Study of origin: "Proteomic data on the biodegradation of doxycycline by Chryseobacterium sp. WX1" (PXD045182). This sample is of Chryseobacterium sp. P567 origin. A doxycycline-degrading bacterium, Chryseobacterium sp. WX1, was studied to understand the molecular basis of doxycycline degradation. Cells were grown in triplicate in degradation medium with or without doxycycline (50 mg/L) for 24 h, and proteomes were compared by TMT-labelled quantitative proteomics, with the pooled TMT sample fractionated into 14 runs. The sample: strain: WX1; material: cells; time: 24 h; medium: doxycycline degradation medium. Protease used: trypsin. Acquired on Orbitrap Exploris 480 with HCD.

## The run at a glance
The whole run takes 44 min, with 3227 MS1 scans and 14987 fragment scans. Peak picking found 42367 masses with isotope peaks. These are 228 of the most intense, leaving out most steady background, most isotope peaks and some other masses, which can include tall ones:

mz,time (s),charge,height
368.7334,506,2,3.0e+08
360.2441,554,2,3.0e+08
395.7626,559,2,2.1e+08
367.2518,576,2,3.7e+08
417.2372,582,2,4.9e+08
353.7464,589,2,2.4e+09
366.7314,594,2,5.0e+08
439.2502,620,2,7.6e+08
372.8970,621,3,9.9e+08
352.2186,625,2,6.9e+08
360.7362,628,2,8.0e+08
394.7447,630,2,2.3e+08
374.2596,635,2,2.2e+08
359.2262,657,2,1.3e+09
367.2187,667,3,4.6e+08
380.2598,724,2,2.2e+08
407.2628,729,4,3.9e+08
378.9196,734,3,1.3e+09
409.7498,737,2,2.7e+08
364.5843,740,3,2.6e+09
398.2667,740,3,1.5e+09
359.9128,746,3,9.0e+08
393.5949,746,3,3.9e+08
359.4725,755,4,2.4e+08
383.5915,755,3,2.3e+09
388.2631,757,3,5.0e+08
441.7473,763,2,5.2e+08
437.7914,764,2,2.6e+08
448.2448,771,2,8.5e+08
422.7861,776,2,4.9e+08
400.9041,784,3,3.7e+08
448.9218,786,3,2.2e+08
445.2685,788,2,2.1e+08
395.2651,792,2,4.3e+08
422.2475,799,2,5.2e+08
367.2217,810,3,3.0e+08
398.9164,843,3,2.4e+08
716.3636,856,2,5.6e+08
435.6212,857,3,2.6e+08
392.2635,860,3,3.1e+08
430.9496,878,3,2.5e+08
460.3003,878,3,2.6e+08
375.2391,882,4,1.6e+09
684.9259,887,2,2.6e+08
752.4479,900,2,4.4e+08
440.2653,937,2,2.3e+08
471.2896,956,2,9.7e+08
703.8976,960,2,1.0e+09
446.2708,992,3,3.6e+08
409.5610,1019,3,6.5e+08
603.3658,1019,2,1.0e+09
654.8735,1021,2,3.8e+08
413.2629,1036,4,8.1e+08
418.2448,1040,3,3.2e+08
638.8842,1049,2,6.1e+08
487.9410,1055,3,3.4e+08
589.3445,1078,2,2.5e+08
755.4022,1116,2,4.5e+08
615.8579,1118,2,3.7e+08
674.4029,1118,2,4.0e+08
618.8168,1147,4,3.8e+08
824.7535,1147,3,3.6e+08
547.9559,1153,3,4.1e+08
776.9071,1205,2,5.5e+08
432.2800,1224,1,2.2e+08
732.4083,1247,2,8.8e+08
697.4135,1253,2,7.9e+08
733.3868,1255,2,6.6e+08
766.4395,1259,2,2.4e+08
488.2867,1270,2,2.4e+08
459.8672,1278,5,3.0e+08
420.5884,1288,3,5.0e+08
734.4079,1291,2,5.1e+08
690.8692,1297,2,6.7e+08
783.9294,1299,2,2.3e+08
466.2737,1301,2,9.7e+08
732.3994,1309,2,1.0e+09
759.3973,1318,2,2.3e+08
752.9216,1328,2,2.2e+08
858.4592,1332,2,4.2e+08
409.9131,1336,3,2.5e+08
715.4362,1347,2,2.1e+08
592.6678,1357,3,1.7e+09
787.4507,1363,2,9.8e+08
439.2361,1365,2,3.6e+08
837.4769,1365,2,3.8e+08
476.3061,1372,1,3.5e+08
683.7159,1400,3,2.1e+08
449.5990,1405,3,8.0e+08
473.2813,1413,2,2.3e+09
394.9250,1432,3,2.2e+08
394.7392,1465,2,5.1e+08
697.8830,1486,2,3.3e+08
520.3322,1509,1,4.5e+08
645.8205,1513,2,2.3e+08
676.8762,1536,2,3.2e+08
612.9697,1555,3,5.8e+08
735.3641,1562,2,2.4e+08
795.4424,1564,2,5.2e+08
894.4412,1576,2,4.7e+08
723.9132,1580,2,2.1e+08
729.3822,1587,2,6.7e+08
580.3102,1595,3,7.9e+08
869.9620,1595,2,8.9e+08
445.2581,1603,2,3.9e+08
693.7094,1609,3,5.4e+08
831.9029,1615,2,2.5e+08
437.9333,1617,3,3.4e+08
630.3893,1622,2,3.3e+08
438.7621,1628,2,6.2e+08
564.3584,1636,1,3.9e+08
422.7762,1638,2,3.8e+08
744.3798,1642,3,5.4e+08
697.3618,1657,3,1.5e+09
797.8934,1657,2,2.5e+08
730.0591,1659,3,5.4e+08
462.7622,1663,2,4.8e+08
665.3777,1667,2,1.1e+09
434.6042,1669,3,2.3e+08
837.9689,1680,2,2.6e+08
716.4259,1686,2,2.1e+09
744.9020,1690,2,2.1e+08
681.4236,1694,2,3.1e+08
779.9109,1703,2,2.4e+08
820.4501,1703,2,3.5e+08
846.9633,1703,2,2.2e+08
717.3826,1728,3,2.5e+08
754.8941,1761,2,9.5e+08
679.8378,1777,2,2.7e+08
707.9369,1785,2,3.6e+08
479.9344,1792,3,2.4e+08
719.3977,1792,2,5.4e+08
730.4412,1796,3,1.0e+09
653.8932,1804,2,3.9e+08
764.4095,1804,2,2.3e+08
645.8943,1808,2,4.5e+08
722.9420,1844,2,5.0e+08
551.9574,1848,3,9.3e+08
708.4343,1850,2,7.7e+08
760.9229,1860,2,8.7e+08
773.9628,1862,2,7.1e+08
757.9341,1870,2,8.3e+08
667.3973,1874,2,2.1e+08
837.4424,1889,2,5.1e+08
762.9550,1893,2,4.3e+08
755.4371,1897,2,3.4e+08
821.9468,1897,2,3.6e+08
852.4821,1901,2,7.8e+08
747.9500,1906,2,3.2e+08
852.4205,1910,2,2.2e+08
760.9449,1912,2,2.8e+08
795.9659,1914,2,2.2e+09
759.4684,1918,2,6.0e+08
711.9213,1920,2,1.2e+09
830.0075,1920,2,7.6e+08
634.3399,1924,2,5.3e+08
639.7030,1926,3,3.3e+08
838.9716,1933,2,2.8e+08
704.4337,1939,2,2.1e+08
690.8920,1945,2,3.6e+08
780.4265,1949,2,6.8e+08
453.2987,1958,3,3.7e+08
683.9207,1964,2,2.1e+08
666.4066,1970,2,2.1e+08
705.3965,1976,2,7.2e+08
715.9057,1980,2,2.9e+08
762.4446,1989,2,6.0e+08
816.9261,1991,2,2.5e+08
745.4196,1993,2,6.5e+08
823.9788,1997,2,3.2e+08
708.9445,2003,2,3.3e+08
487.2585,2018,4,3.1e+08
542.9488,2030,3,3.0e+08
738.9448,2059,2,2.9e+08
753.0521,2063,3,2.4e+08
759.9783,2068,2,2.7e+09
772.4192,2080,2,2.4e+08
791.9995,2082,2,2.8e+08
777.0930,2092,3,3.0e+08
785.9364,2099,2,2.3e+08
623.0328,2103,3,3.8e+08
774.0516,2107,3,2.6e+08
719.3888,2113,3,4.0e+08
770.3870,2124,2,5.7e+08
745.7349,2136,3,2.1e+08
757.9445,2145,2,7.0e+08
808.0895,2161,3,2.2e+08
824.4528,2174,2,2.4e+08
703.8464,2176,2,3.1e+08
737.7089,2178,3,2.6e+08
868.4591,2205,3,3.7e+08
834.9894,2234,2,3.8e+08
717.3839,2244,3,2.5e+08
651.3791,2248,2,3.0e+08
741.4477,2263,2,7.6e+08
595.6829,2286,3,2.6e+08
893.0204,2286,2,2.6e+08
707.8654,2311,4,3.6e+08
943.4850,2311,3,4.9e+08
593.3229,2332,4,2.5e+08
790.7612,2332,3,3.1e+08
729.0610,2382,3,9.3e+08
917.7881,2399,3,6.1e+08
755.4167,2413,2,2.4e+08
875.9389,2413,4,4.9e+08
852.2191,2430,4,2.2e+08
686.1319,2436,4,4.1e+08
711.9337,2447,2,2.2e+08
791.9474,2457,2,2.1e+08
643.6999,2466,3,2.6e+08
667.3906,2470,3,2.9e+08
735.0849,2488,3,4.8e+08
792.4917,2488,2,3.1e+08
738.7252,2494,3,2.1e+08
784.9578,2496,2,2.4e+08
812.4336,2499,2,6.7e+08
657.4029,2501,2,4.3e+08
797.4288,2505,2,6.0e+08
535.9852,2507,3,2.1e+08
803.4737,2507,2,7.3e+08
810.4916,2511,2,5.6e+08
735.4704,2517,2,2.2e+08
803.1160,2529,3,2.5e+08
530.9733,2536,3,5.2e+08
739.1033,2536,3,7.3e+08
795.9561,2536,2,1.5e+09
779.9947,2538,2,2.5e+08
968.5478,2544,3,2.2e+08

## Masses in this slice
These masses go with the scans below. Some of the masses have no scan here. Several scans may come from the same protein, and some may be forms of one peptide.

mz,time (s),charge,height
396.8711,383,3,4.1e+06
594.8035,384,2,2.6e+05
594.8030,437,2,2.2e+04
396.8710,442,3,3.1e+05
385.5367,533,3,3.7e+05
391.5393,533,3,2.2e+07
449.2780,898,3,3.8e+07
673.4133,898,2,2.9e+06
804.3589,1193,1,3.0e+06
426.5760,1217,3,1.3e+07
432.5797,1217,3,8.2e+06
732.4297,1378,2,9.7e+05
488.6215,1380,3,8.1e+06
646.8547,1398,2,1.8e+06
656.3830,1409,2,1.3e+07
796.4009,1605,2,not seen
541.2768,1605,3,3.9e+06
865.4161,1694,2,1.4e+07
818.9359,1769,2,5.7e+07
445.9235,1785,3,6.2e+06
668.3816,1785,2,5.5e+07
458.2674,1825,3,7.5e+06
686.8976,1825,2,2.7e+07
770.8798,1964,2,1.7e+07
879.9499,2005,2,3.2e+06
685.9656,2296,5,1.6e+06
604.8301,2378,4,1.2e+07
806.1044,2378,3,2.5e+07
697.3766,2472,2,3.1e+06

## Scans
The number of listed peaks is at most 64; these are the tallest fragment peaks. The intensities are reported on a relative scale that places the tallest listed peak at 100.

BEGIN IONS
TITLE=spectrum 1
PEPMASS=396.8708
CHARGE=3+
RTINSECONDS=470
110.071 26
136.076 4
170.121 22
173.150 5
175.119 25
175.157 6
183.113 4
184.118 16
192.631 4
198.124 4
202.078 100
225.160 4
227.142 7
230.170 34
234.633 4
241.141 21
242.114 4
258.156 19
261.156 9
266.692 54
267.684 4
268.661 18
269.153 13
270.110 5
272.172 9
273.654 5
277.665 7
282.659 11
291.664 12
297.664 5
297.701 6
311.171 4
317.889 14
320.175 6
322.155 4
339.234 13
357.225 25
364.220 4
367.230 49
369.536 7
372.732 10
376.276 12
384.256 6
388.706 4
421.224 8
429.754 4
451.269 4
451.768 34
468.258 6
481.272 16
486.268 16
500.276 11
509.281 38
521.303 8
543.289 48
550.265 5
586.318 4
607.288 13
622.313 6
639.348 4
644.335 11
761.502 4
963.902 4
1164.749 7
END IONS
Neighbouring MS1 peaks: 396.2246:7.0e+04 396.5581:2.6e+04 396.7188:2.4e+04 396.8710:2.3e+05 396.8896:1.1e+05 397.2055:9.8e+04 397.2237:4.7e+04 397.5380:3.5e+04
Proposed peptides:
1. [TMT6plex]-HNTGEVM[Oxidation]R: secure
Assignments:
ion	m/z
y1	175.119
y2	322.155
y3	421.224
y4	550.265
y5	607.288
b1	367.230
b1++	184.118
b2	481.272
b2++	241.141
b3++	291.664
b4	639.348
b4++	320.175
y2-CH4SO	258.156
y3-CH4SO	357.225
y4-CH4SO	486.268
y5-CH4SO	543.289
y6-CH4SO	644.335
b3-H2O++	282.659
b4-NH3	622.313
b4-H2O++	311.171
a1	339.234
immonium H	110.071
whole tag	230.170

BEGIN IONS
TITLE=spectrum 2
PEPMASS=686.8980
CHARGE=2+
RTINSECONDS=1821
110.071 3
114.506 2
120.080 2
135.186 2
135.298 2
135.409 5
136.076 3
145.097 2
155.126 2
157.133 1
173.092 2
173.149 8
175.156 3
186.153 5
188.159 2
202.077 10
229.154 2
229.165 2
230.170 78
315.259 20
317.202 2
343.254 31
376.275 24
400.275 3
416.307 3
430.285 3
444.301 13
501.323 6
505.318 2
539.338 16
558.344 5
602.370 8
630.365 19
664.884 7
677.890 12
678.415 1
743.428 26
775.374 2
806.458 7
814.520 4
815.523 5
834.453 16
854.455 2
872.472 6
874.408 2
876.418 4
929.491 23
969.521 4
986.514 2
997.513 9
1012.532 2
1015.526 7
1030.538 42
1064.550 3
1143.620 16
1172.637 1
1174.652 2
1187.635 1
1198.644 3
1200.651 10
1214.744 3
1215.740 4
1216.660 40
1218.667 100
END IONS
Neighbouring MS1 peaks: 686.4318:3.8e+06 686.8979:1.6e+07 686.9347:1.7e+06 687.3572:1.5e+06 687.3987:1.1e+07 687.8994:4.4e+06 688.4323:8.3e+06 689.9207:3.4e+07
Proposed peptides:
1. [TMT6plex]-LTGEGFYK[TMT6plex]: secure
Assignments:
ion	m/z
y1	376.275
y2	539.338
y4	743.428
y5	872.472
y6	929.491
y7	1030.538
b1	343.254
b2	444.301
b3	501.323
b4	630.365
b6	834.453
b7	997.513
y5-H2O	854.455
y7-H2O	1012.532
a1	315.259
a2	416.307
a4	602.370
a6	806.458
a7	969.521
p-H2O++	677.890
immonium F	120.080
immonium Y	136.076
whole tag	230.170

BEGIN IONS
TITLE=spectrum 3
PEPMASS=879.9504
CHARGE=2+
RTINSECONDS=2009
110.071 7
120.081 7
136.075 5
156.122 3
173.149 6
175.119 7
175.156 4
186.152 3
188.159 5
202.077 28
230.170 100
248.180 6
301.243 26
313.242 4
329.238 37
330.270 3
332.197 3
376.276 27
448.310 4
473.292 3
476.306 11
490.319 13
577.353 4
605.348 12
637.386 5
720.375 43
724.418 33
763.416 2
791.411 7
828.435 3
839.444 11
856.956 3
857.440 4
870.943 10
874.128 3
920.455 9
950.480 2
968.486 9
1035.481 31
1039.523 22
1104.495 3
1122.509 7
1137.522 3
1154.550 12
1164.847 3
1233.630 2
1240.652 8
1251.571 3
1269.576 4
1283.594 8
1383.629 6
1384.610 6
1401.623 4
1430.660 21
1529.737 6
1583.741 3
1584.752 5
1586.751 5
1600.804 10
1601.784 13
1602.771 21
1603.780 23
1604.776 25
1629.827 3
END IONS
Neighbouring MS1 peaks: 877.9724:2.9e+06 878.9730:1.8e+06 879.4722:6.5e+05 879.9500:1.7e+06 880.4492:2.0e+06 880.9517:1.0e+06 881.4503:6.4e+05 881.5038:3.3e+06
Proposed peptides:
1. [TMT6plex]-VFEDAEDSFNK[TMT6plex]: secure
Assignments:
ion	m/z
y1	376.276
y2	490.319
y3	637.386
y4	724.418
y5	839.444
y6	968.486
y7	1039.523
y8	1154.550
y9	1283.594
y10	1430.660
b1	329.238
b2	476.306
b3	605.348
b4	720.375
b5	791.411
b6	920.455
b7	1035.481
b8	1122.509
b9	1269.576
b10	1383.629
y2-NH3	473.292
y6-H2O	950.480
y8-NH3	1137.522
b8-H2O	1104.495
b9-H2O	1251.571
a1	301.243
a2	448.310
a3	577.353
a5	763.416
p-H2O++	870.943
immonium F	120.081
whole tag	230.170

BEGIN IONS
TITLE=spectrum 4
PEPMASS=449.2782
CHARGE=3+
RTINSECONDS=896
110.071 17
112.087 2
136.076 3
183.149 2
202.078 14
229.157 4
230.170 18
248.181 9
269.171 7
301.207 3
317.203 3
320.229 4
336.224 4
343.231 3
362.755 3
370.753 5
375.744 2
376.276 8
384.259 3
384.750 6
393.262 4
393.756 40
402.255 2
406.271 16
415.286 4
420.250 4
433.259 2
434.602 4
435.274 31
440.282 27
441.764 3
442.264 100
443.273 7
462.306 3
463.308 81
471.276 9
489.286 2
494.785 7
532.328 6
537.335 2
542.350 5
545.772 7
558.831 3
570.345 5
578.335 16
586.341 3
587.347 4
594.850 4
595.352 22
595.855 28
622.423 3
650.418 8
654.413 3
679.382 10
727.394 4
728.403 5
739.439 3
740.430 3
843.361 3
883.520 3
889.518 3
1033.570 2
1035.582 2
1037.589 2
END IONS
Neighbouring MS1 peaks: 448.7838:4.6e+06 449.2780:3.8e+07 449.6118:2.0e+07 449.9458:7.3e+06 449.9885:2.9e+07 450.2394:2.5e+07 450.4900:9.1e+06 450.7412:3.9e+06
Proposed peptides:
1. [TMT6plex]-ARPLTDSK[TMT6plex]: secure
Assignments:
ion	m/z
y1	376.276
y2	463.308
y3	578.335
y4	679.382
y6	889.518
b1	301.207
b2++	229.157
b5++	384.750
b6	883.520
b6++	442.264
b2-NH3	440.282
b3-NH3	537.335
b3-NH3++	269.171
b4-NH3	650.418
b5-H2O++	375.744
b6-H2O++	433.259
p-H2O+++	443.273
immonium R-NH3	112.087
whole tag	230.170

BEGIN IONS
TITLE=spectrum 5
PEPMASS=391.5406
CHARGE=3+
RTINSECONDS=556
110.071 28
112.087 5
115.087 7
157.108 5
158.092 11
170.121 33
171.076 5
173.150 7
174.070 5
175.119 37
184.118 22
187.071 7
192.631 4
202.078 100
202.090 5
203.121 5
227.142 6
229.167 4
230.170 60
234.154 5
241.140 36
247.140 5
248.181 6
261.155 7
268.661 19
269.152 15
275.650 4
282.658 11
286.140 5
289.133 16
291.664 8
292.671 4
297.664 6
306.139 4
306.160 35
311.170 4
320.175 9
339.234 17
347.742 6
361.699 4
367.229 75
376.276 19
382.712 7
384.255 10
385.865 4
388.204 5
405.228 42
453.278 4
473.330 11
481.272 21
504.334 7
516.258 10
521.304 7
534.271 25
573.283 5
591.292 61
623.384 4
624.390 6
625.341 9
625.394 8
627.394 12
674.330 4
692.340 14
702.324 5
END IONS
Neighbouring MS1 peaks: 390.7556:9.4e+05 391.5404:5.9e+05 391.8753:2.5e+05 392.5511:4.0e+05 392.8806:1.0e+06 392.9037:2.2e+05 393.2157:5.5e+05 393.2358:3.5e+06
Relative to scan 1, this peptide measures about 15.99 Da lighter. Recurring here: scan 1's b1, b1++, b2, b2++, b3++, b4++ and y1. Moved by the same mass: that scan's y2 to 306.160, y3 to 405.228, y4 to 534.271, y5 to 591.292.
Proposed peptides:
1. [TMT6plex]-HNTGEVMR: secure
Assignments:
ion	m/z
y1	175.119
y2	306.160
y3	405.228
y4	534.271
y5	591.292
y6	692.340
b1	367.229
b1++	184.118
b2	481.272
b2++	241.140
b3++	291.664
b4++	320.175
y1-H2O	157.108
y1-NH3	158.092
y2-NH3	289.133
y3-NH3	388.204
y4-H2O	516.258
y5-H2O	573.283
y6-H2O	674.330
b3-H2O++	282.658
b4-H2O++	311.170
a1	339.234
a2	453.278
p-NH3+++	385.865
internal-GE	187.071
internal-GEV	286.140
immonium H	110.071
immonium R-NH3	112.087
whole tag	230.170

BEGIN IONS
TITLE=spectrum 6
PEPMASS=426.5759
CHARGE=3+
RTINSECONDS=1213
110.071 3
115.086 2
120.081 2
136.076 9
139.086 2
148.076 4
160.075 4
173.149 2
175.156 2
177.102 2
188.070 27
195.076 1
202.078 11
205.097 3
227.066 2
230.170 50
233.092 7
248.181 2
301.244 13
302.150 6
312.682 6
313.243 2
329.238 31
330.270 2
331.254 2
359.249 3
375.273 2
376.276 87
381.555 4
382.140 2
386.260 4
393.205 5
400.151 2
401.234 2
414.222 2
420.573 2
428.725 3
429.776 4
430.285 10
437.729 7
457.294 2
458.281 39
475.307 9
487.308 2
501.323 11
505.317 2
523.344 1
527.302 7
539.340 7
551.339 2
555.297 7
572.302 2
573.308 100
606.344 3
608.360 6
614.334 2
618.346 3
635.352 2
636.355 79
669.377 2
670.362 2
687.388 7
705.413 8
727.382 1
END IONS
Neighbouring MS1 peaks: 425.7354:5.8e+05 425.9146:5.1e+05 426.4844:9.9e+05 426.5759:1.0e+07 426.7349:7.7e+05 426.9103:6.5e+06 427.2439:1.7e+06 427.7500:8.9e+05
Proposed peptides:
1. [TMT6plex]-VEDPS[Dehydrated]YK[TMT6plex]: probable
Assignments:
ion	m/z
y1	376.276
y2	539.340
y3	608.360
y4	705.413
b1	329.238
b2	458.281
b3	573.308
b4	670.362
y1-NH3	359.249
b3-H2O	555.297
a1	301.244
a2	430.285
p-H2O+++	420.573
internal-S[Dehydrated]Y-CO	205.097
internal-S[Dehydrated]Y	233.092
immonium Y	136.076
whole tag	230.170

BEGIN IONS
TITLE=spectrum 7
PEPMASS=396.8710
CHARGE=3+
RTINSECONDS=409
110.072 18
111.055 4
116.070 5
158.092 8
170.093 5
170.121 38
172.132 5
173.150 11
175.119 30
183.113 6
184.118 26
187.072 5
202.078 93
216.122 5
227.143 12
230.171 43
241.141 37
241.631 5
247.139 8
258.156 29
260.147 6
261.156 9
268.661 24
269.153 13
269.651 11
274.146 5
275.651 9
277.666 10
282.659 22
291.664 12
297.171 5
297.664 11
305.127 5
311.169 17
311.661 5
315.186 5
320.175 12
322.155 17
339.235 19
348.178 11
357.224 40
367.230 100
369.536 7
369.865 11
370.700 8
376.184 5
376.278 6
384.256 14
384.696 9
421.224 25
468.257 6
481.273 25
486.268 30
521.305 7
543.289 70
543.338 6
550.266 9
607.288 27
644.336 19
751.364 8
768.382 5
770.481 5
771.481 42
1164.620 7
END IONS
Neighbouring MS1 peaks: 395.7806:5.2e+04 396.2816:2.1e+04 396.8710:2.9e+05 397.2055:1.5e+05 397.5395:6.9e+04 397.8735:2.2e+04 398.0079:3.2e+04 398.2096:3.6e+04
The same precursor as scan 1. Shared peaks include that scan's b2++, b3++, b4++, y1, y2, y3, y4 and y5.
Proposed peptides:
1. [TMT6plex]-HNTGEVM[Oxidation]R: secure
Assignments:
ion	m/z
y1	175.119
y2	322.155
y3	421.224
y4	550.266
y5	607.288
b1	367.230
b1++	184.118
b2	481.273
b2++	241.141
b3++	291.664
b4++	320.175
b5	768.382
b5++	384.696
y1-NH3	158.092
y2-CH4SO	258.156
y2-NH3	305.127
y3-CH4SO	357.224
y4-CH4SO	486.268
y5-CH4SO	543.289
y6-CH4SO	644.336
b3-H2O++	282.659
b4-H2O++	311.169
b4-NH3++	311.661
b5-NH3	751.364
b5-NH3++	376.184
a1	339.235
immonium H	110.072
whole tag	230.171

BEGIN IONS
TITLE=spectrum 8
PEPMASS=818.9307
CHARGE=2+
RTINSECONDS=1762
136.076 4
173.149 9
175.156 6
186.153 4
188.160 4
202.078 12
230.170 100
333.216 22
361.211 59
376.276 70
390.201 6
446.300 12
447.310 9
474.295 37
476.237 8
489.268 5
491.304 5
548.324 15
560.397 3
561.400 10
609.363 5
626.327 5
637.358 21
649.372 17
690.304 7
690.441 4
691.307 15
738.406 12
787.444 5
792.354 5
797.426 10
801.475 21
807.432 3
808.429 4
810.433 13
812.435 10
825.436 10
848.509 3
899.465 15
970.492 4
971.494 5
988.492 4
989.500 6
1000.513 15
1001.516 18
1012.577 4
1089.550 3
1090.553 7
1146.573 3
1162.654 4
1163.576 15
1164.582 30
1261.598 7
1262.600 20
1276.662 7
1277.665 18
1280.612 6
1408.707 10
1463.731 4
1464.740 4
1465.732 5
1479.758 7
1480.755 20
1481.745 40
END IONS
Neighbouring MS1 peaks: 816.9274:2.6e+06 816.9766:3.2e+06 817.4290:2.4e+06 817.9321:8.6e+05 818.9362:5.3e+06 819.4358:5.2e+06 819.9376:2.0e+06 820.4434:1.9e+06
Proposed peptides:
1. [TMT6plex]-MIYTSYTGDK[TMT6plex]: probable
Assignments:
ion	m/z
y1	376.276
y2	491.304
y3	548.324
y4	649.372
y5	812.435
y6	899.465
y7	1000.513
y8	1163.576
y9	1276.662
b1	361.211
b2	474.295
b3	637.358
b4	738.406
b5	825.436
b6	988.492
b7	1089.550
b8	1146.573
b9	1261.598
b5-H2O	807.432
b6-H2O	970.492
a1	333.216
a2	446.300
a3	609.363
immonium Y	136.076
whole tag	230.170
b5-H2O isotope	808.429
y7 isotope	1001.516

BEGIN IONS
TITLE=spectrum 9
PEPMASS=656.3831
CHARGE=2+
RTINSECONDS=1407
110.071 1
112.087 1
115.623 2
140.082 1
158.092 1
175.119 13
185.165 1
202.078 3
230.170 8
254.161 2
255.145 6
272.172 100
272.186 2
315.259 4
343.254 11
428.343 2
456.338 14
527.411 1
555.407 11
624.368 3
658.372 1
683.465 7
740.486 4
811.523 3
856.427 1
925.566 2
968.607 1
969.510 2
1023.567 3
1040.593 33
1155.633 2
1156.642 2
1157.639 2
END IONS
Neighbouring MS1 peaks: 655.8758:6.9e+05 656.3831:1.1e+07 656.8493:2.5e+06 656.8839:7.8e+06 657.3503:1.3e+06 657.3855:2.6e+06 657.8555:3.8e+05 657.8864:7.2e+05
Proposed peptides:
1. [TMT6plex]-LIVQGANDPR: secure
Assignments:
ion	m/z
y1	175.119
y2	272.172
y8	856.427
y9	969.510
b1	343.254
b2	456.338
b3	555.407
b4	683.465
b5	740.486
b6	811.523
b7	925.566
b8	1040.593
y1-NH3	158.092
y2-H2O	254.161
y2-NH3	255.145
b8-NH3	1023.567
a1	315.259
a2	428.343
a3	527.411
immonium R-NH3	112.087
whole tag	230.170

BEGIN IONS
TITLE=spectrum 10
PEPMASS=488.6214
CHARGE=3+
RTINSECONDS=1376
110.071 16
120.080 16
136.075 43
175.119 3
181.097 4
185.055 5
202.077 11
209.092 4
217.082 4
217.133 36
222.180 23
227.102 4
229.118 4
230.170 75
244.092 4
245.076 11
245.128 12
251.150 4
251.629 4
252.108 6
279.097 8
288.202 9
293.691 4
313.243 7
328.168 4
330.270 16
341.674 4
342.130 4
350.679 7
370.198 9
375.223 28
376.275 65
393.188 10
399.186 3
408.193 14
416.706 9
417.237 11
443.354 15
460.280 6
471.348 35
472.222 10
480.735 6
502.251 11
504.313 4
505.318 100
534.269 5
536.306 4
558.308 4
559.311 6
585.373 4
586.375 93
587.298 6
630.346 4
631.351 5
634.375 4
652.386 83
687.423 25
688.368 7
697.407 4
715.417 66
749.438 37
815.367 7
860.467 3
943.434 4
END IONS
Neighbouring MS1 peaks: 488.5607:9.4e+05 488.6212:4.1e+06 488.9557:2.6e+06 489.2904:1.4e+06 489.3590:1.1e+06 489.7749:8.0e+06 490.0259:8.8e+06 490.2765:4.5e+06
Proposed peptides:
1. K[TMT6plex]IDEPFEK[TMT6plex]: probable
2. [TMT6plex]-KIDEPFEK[TMT6plex]: outside chance
Positional isomers that this scan does not fully resolve.
Assignments (first sequence):
ion	m/z
y1	376.275
y2	505.318
y3	652.386
y4	749.438
y4++	375.223
b2	471.348
b3	586.375
b3++	293.691
b4	715.417
y3-H2O	634.375
y5-H2O	860.467
b4-H2O	697.407
a1	330.270
a2	443.354
a4	687.423
internal-EP-H2O	209.092
internal-DE-CO	217.082
internal-PF-CO	217.133
internal-EP	227.102
internal-ID	229.118
internal-DE	245.076
internal-PF	245.128
internal-DEP	342.130
immonium F	120.080
whole tag	230.170

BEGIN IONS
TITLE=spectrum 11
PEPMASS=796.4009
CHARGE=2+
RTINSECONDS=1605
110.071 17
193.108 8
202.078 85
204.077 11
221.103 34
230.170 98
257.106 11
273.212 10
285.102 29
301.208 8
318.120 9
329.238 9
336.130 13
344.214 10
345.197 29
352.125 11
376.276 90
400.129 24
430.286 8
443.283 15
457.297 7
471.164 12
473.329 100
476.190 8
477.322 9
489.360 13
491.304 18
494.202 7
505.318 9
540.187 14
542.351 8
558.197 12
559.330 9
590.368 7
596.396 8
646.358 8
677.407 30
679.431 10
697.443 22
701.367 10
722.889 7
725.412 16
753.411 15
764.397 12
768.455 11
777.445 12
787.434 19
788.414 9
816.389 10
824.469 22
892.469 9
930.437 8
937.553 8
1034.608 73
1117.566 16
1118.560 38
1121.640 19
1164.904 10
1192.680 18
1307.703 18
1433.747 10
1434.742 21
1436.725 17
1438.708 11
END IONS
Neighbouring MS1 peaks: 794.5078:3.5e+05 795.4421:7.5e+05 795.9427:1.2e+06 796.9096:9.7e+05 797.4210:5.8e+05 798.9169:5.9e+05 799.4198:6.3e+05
Proposed peptides:
1. M[Oxidation]HDASPLFSVDK[TMT6plex]: secure
Assignments:
ion	m/z
y1	376.276
y2	491.304
y3	590.368
y4	677.407
y5	824.469
y6	937.553
y7	1034.608
y8	1121.640
y9	1192.680
y10	1307.703
y11++	722.889
b2	285.102
b3	400.129
b4	471.164
b5	558.197
b2-CH4SO	221.103
b3-CH4SO	336.130
b5-CH4SO	494.202
b5-H2O	540.187
a2	257.106
immonium H	110.071
whole tag	230.170

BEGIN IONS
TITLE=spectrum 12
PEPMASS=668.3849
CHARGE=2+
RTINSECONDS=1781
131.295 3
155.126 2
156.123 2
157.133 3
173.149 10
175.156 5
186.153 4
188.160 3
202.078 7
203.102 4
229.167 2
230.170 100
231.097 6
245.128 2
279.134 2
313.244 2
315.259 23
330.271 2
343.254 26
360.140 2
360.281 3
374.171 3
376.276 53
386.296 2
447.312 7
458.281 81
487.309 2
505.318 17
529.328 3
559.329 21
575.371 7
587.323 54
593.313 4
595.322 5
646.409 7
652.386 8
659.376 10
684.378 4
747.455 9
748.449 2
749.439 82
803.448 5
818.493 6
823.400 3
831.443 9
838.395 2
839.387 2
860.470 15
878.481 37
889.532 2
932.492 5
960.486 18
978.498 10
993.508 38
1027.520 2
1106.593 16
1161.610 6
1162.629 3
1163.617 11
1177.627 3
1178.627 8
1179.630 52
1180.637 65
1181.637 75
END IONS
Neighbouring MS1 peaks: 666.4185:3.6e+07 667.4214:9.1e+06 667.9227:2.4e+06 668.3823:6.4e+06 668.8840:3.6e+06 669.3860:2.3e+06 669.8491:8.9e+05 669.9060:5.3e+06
Relative to scan 10, the neutral mass is about 128.09 Da lighter. Recurring here: that scan's y1, y2, y3 and y4. Shifted by that mass: that scan's b2 to 343.254 (b1 here), b3 to 458.281 (b2 here), b4 to 587.323 (b3 here).
Proposed peptides:
1. [TMT6plex]-IDEPFEK[TMT6plex]: probable
Assignments:
ion	m/z
y1	376.276
y2	505.318
y3	652.386
y4	749.439
y5	878.481
y6	993.508
b1	343.254
b2	458.281
b3	587.323
b4	684.378
b5	831.443
b6	960.486
y2-H2O	487.309
y5-H2O	860.470
a1	315.259
a3	559.329
a5	803.448
a6	932.492
p-H2O++	659.376
internal-PF	245.128
internal-EPF	374.171
whole tag	230.170

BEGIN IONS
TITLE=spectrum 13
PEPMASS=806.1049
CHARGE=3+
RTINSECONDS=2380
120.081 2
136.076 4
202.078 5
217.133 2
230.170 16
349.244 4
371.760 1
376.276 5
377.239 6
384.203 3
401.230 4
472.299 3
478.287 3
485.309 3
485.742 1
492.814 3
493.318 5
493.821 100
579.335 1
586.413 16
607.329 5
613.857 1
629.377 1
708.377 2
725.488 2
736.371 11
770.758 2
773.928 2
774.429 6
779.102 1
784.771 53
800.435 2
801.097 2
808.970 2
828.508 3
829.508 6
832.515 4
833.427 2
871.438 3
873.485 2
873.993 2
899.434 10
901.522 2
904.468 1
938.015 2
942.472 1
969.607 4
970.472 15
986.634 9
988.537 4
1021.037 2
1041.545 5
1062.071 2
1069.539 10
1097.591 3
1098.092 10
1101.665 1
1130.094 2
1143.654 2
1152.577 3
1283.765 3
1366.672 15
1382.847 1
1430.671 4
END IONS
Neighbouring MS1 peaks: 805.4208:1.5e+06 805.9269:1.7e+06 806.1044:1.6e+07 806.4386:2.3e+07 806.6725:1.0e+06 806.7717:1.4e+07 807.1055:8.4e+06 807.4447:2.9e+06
Proposed peptides:
1. [TMT6plex]-FTEEYAVM[Oxidation]VDPFRPLK[TMT6plex]: secure
Assignments:
ion	m/z
y1	376.276
y3	586.413
y4++	371.760
y6	986.634
y6++	493.821
y7	1101.665
b1	377.239
b2	478.287
b3	607.329
b4	736.371
b5	899.434
b6	970.472
b7	1069.539
b10	1430.671
y4-NH3	725.488
y6-NH3	969.607
y6-NH3++	485.309
y9-CH4SO	1283.765
b8-CH4SO	1152.577
b10-CH4SO	1366.672
a1	349.244
a3	579.335
a4	708.377
a5	871.438
a6	942.472
a7	1041.545
p-CH4SO+++	784.771
p-NH3+++	800.435
internal-PFR	401.230
immonium F	120.081
immonium Y	136.076
whole tag	230.170

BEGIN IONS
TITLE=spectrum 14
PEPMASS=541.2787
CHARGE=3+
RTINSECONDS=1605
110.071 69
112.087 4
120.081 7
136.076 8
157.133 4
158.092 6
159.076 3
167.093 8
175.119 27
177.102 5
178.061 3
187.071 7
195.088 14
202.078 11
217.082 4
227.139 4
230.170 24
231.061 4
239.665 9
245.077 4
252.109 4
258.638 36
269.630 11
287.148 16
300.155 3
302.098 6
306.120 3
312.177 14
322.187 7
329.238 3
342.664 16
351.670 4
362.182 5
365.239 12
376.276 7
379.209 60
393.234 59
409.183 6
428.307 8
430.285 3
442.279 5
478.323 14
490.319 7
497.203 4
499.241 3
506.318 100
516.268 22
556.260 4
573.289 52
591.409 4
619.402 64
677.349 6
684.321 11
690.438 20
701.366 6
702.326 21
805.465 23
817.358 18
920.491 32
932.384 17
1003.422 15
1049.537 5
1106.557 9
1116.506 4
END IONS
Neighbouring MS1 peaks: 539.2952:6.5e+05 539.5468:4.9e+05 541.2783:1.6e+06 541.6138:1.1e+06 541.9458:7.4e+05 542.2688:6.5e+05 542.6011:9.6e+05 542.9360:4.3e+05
Proposed peptides:
1. [TMT6plex]-YILADDEGHGFR: secure
Assignments:
ion	m/z
y1	175.119
y2	322.187
y3	379.209
y4	516.268
y4++	258.638
y5	573.289
y5++	287.148
y6	702.326
y6++	351.670
y7	817.358
y7++	409.183
y8	932.384
y9	1003.422
y10	1116.506
b1	393.234
b2	506.318
b3	619.402
b4	690.438
b5	805.465
b6	920.491
b7	1049.537
b8	1106.557
y1-NH3	158.092
y3-NH3	362.182
y4-NH3	499.241
y5-NH3	556.260
y6-H2O	684.321
y6-H2O++	342.664
a1	365.239
a2	478.323
a3	591.409
internal-AD-CO	159.076
internal-GH-CO	167.093
internal-AD	187.071
internal-GH	195.088
internal-DE-CO	217.082
internal-DD	231.061
internal-DE	245.077
internal-GHG	252.109
internal-LAD	300.155
internal-ADD	302.098
immonium H	110.071
immonium R-NH3	112.087
immonium F	120.081
immonium Y	136.076
whole tag	230.170

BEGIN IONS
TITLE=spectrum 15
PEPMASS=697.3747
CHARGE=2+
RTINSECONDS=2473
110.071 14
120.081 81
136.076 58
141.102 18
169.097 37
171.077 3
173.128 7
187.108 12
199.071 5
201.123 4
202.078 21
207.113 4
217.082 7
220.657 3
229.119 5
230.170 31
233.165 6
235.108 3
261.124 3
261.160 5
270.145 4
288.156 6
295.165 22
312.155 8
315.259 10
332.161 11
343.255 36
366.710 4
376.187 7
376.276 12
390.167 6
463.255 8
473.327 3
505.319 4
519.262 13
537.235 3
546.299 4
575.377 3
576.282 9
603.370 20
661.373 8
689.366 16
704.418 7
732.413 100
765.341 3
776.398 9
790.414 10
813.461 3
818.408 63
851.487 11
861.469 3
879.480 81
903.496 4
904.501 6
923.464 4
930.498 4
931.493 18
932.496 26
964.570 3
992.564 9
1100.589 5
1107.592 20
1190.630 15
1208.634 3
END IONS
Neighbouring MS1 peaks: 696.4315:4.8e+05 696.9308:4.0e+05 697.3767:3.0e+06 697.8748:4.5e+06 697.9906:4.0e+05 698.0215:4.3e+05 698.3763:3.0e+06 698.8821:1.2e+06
Proposed peptides:
1. [TMT6plex]-SSDGLEIPAYL: secure
Assignments:
ion	m/z
y2	295.165
y4	463.255
b3	519.262
b4	576.282
b5	689.366
b6	818.408
b7	931.493
a5	661.373
a6	790.414
a7	903.496
internal-PAY	332.161
immonium Y	136.076
whole tag	230.170

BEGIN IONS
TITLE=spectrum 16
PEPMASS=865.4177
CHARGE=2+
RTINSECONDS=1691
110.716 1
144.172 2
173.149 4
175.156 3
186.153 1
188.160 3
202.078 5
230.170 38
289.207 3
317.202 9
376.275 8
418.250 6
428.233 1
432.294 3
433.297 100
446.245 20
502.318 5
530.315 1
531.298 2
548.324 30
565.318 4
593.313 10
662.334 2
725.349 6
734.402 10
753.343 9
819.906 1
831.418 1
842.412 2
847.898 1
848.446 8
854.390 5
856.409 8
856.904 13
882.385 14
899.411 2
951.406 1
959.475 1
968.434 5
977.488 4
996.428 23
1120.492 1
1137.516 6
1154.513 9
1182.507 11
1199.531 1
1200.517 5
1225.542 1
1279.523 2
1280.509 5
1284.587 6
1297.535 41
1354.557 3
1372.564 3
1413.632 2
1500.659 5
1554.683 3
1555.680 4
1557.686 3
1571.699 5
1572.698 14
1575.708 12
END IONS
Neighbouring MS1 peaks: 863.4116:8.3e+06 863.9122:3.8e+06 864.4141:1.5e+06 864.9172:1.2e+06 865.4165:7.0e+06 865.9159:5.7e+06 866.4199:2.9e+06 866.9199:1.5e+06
Proposed peptides:
1. [TMT6plex]-SEFC[Carbamidomethyl]ENWN[Deamidated]GK[TMT6plex]: secure
Assignments:
ion	m/z
y1	376.275
y2	433.297
y3	548.324
y4	734.402
y5	848.446
y6	977.488
y7	1137.516
y8	1284.587
y9	1413.632
b1	317.202
b2	446.245
b3	593.313
b4	753.343
b5	882.385
b6	996.428
b7	1182.507
b8	1297.535
b9	1354.557
y3-H2O	530.315
y3-NH3	531.298
y5-NH3	831.418
y6-H2O	959.475
y7-NH3	1120.492
b2-H2O	428.233
b8-H2O	1279.523
b8-NH3	1280.509
a1	289.207
a2	418.250
a3	565.318
a4	725.349
a5	854.390
a6	968.434
a7	1154.513
p-H2O++	856.409
p-NH3++	856.904
whole tag	230.170

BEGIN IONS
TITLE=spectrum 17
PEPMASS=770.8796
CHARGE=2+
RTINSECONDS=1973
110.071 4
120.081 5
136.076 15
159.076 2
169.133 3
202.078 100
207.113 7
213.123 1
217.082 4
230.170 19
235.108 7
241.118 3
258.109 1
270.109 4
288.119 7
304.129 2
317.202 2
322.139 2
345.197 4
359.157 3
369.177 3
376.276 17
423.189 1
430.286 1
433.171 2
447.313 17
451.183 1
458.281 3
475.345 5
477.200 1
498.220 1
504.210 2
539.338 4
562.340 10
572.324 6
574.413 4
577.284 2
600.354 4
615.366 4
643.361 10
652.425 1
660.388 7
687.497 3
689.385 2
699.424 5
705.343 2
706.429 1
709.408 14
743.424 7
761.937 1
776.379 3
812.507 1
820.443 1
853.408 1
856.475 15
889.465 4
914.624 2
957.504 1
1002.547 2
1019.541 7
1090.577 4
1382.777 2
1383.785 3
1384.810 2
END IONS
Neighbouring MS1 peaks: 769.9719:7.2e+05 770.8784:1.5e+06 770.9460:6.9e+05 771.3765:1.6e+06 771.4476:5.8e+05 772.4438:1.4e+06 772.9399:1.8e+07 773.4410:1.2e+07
Proposed peptides:
1. YASEAYFFDAK[TMT6plex]: secure
Assignments:
ion	m/z
y1	376.276
y2	447.313
y3	562.340
y4	709.408
y5	856.475
y6	1019.541
y7	1090.577
b2	235.108
b3	322.139
b4	451.183
y2-NH3	430.286
b3-H2O	304.129
b4-H2O	433.171
b5-H2O	504.210
a2	207.113
a4	423.189
internal-ASE-H2O	270.109
internal-ASE	288.119
internal-ASEA	359.157
immonium F	120.081
immonium Y	136.076
whole tag	230.170

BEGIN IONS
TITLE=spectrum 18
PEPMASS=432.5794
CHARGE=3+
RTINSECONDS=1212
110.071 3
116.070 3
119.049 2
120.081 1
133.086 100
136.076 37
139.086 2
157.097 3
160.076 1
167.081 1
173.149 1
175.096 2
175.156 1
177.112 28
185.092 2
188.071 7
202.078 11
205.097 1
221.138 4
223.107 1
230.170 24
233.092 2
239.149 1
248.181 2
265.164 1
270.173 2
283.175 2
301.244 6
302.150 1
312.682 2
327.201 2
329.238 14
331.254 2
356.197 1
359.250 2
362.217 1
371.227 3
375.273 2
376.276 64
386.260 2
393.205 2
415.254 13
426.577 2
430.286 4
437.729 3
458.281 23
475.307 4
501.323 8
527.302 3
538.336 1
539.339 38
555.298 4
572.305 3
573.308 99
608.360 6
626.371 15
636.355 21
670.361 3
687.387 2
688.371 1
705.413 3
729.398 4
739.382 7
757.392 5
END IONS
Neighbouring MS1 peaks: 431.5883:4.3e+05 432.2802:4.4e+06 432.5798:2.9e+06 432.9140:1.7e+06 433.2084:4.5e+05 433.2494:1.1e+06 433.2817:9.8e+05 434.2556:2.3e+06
Against scan 6, the neutral mass is about 18.01 Da heavier. The peaks in common include that scan's b1, b2, b3, b4, y1 and y2. Moved by the same mass: that scan's y3 to 626.371.
Proposed peptides:
1. [TMT6plex]-VEDPSYK[TMT6plex]: secure
Assignments:
ion	m/z
y1	376.276
y2	539.339
y2++	270.173
y3	626.371
y4++	362.217
b1	329.238
b2	458.281
b3	573.308
b4	670.361
b5	757.392
y1-NH3	359.250
y3-H2O	608.360
y4-H2O	705.413
b3-H2O	555.298
b5-H2O	739.382
a1	301.244
a2	430.286
a5	729.398
p-H2O+++	426.577
internal-PS-CO	157.097
internal-PS-H2O	167.081
internal-PS	185.092
immonium Y	136.076
whole tag	230.170

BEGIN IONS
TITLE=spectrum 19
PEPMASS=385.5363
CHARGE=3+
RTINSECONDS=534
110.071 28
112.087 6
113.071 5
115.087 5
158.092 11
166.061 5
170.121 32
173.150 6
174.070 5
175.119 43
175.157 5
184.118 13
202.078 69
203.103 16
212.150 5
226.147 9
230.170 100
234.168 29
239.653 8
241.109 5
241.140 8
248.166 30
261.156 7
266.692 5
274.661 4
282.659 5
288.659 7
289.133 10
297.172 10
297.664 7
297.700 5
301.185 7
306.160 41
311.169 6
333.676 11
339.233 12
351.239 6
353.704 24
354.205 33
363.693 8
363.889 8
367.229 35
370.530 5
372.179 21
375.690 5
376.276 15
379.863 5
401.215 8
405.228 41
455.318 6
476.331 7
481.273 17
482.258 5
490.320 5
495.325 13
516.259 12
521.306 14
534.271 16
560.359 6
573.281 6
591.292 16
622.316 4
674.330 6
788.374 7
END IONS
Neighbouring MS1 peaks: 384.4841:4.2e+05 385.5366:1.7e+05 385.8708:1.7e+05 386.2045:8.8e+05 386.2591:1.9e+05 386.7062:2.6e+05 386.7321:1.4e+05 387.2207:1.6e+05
Against scan 5, this peptide measures about 18.01 Da lighter. Recurring here: that scan's b1++, b2, b2++, y1, y2, y3, y4 and y5. Shifted by that mass, divided by the ion's charge: that scan's b3++ to 282.659, b4++ to 311.169, y6 to 674.330.
Proposed peptides:
1. [TMT6plex]-HNT[Dehydrated]GEVMR: probable
Assignments:
ion	m/z
y1	175.119
y2	306.160
y3	405.228
y4	534.271
y5	591.292
y6	674.330
y7	788.374
b1	367.229
b1++	184.118
b2	481.273
b2++	241.140
b3++	282.659
b4++	311.169
b5++	375.690
y1-NH3	158.092
y2-NH3	289.133
y4-H2O	516.259
y5-H2O	573.281
a1	339.233
p-NH3+++	379.863
immonium H	110.071
immonium R-NH3	112.087
whole tag	230.170

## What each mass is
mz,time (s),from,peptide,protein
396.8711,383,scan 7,[TMT6plex]-HNTGEVM[Oxidation]R,3-hydroxyacyl-CoA dehydrogenase (A0A411DJ02)
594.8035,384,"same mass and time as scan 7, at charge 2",[TMT6plex]-HNTGEVM[Oxidation]R,3-hydroxyacyl-CoA dehydrogenase (A0A411DJ02)
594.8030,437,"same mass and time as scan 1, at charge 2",[TMT6plex]-HNTGEVM[Oxidation]R,3-hydroxyacyl-CoA dehydrogenase (A0A411DJ02)
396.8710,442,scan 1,[TMT6plex]-HNTGEVM[Oxidation]R,3-hydroxyacyl-CoA dehydrogenase (A0A411DJ02)
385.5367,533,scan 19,[TMT6plex]-HNT[Dehydrated]GEVMR,3-hydroxyacyl-CoA dehydrogenase (A0A411DJ02)
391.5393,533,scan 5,[TMT6plex]-HNTGEVMR,3-hydroxyacyl-CoA dehydrogenase (A0A411DJ02)
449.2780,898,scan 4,[TMT6plex]-ARPLTDSK[TMT6plex],S9 family peptidase (A0A411DMX8) (or a close relative)
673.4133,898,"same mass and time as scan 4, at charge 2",[TMT6plex]-ARPLTDSK[TMT6plex],S9 family peptidase (A0A411DMX8) (or a close relative)
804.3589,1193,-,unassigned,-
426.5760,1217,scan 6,[TMT6plex]-VEDPS[Dehydrated]YK[TMT6plex],"Homogentisate 1,2-dioxygenase (A0A1Z3VXJ8)"
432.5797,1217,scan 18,[TMT6plex]-VEDPSYK[TMT6plex],"Homogentisate 1,2-dioxygenase (A0A1Z3VXJ8)"
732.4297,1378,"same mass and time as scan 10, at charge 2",K[TMT6plex]IDEPFEK[TMT6plex] (site uncertain),S9 family peptidase (A0A411DMX8)
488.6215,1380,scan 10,K[TMT6plex]IDEPFEK[TMT6plex] (site uncertain),S9 family peptidase (A0A411DMX8)
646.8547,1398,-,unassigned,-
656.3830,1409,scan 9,[TMT6plex]-LIVQGANDPR,S9 family peptidase (A0A411DMX8)
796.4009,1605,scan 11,M[Oxidation]HDASPLFSVDK[TMT6plex],S9 family peptidase (A0A411DMX8)
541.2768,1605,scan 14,[TMT6plex]-YILADDEGHGFR,S9 family peptidase (A0A411DMX8)
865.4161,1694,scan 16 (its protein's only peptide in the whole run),[TMT6plex]-SEFC[Carbamidomethyl]ENWN[Deamidated]GK[TMT6plex],purN (rests on one peptide)
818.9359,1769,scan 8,[TMT6plex]-MIYTSYTGDK[TMT6plex],S9 family peptidase (A0A411DMX8)
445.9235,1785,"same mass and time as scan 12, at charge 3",[TMT6plex]-IDEPFEK[TMT6plex],S9 family peptidase (A0A411DMX8)
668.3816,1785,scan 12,[TMT6plex]-IDEPFEK[TMT6plex],S9 family peptidase (A0A411DMX8)
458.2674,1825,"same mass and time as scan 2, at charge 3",[TMT6plex]-LTGEGFYK[TMT6plex],3-hydroxyacyl-CoA dehydrogenase (A0A411DJ02)
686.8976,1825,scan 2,[TMT6plex]-LTGEGFYK[TMT6plex],3-hydroxyacyl-CoA dehydrogenase (A0A411DJ02)
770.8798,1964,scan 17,YASEAYFFDAK[TMT6plex],S9 family peptidase (A0A411DMX8)
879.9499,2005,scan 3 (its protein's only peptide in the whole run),[TMT6plex]-VFEDAEDSFNK[TMT6plex],Alpha/beta hydrolase (A0A411DJ82) (rests on one peptide)
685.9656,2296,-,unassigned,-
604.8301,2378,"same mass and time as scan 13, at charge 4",[TMT6plex]-FTEEYAVM[Oxidation]VDPFRPLK[TMT6plex],"Homogentisate 1,2-dioxygenase (A0A1Z3VXJ8)"
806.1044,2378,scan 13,[TMT6plex]-FTEEYAVM[Oxidation]VDPFRPLK[TMT6plex],"Homogentisate 1,2-dioxygenase (A0A1Z3VXJ8)"
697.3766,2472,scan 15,[TMT6plex]-SSDGLEIPAYL,S9 family peptidase (A0A411DMX8)

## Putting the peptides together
- Scans 1, 2, 5, 7 and 19: 2 peptides of 3-hydroxyacyl-CoA dehydrogenase (EU348_03945, A0A411DJ02, Chryseobacterium indologenes). These scans cover residues 149-156 and 278-285 of its 298 residues.
- Scans 4, 8, 9, 10, 11, 12, 14, 15 and 17: 9 peptides of S9 family peptidase (EU348_11230, A0A411DMX8, Chryseobacterium indologenes). These scans cover residues 64-79, 288-297, 344-354, 385-395, 557-568, 574-583 and 605-616 of its 677 residues. 1 of the peptides could also come from a close relative.
- Scans 6, 13 and 18: 2 peptides of Homogentisate 1,2-dioxygenase (EG352_20270, A0A1Z3VXJ8, Chryseobacterium indologenes). These scans cover residues 349-364 and 372-378 of its 383 residues.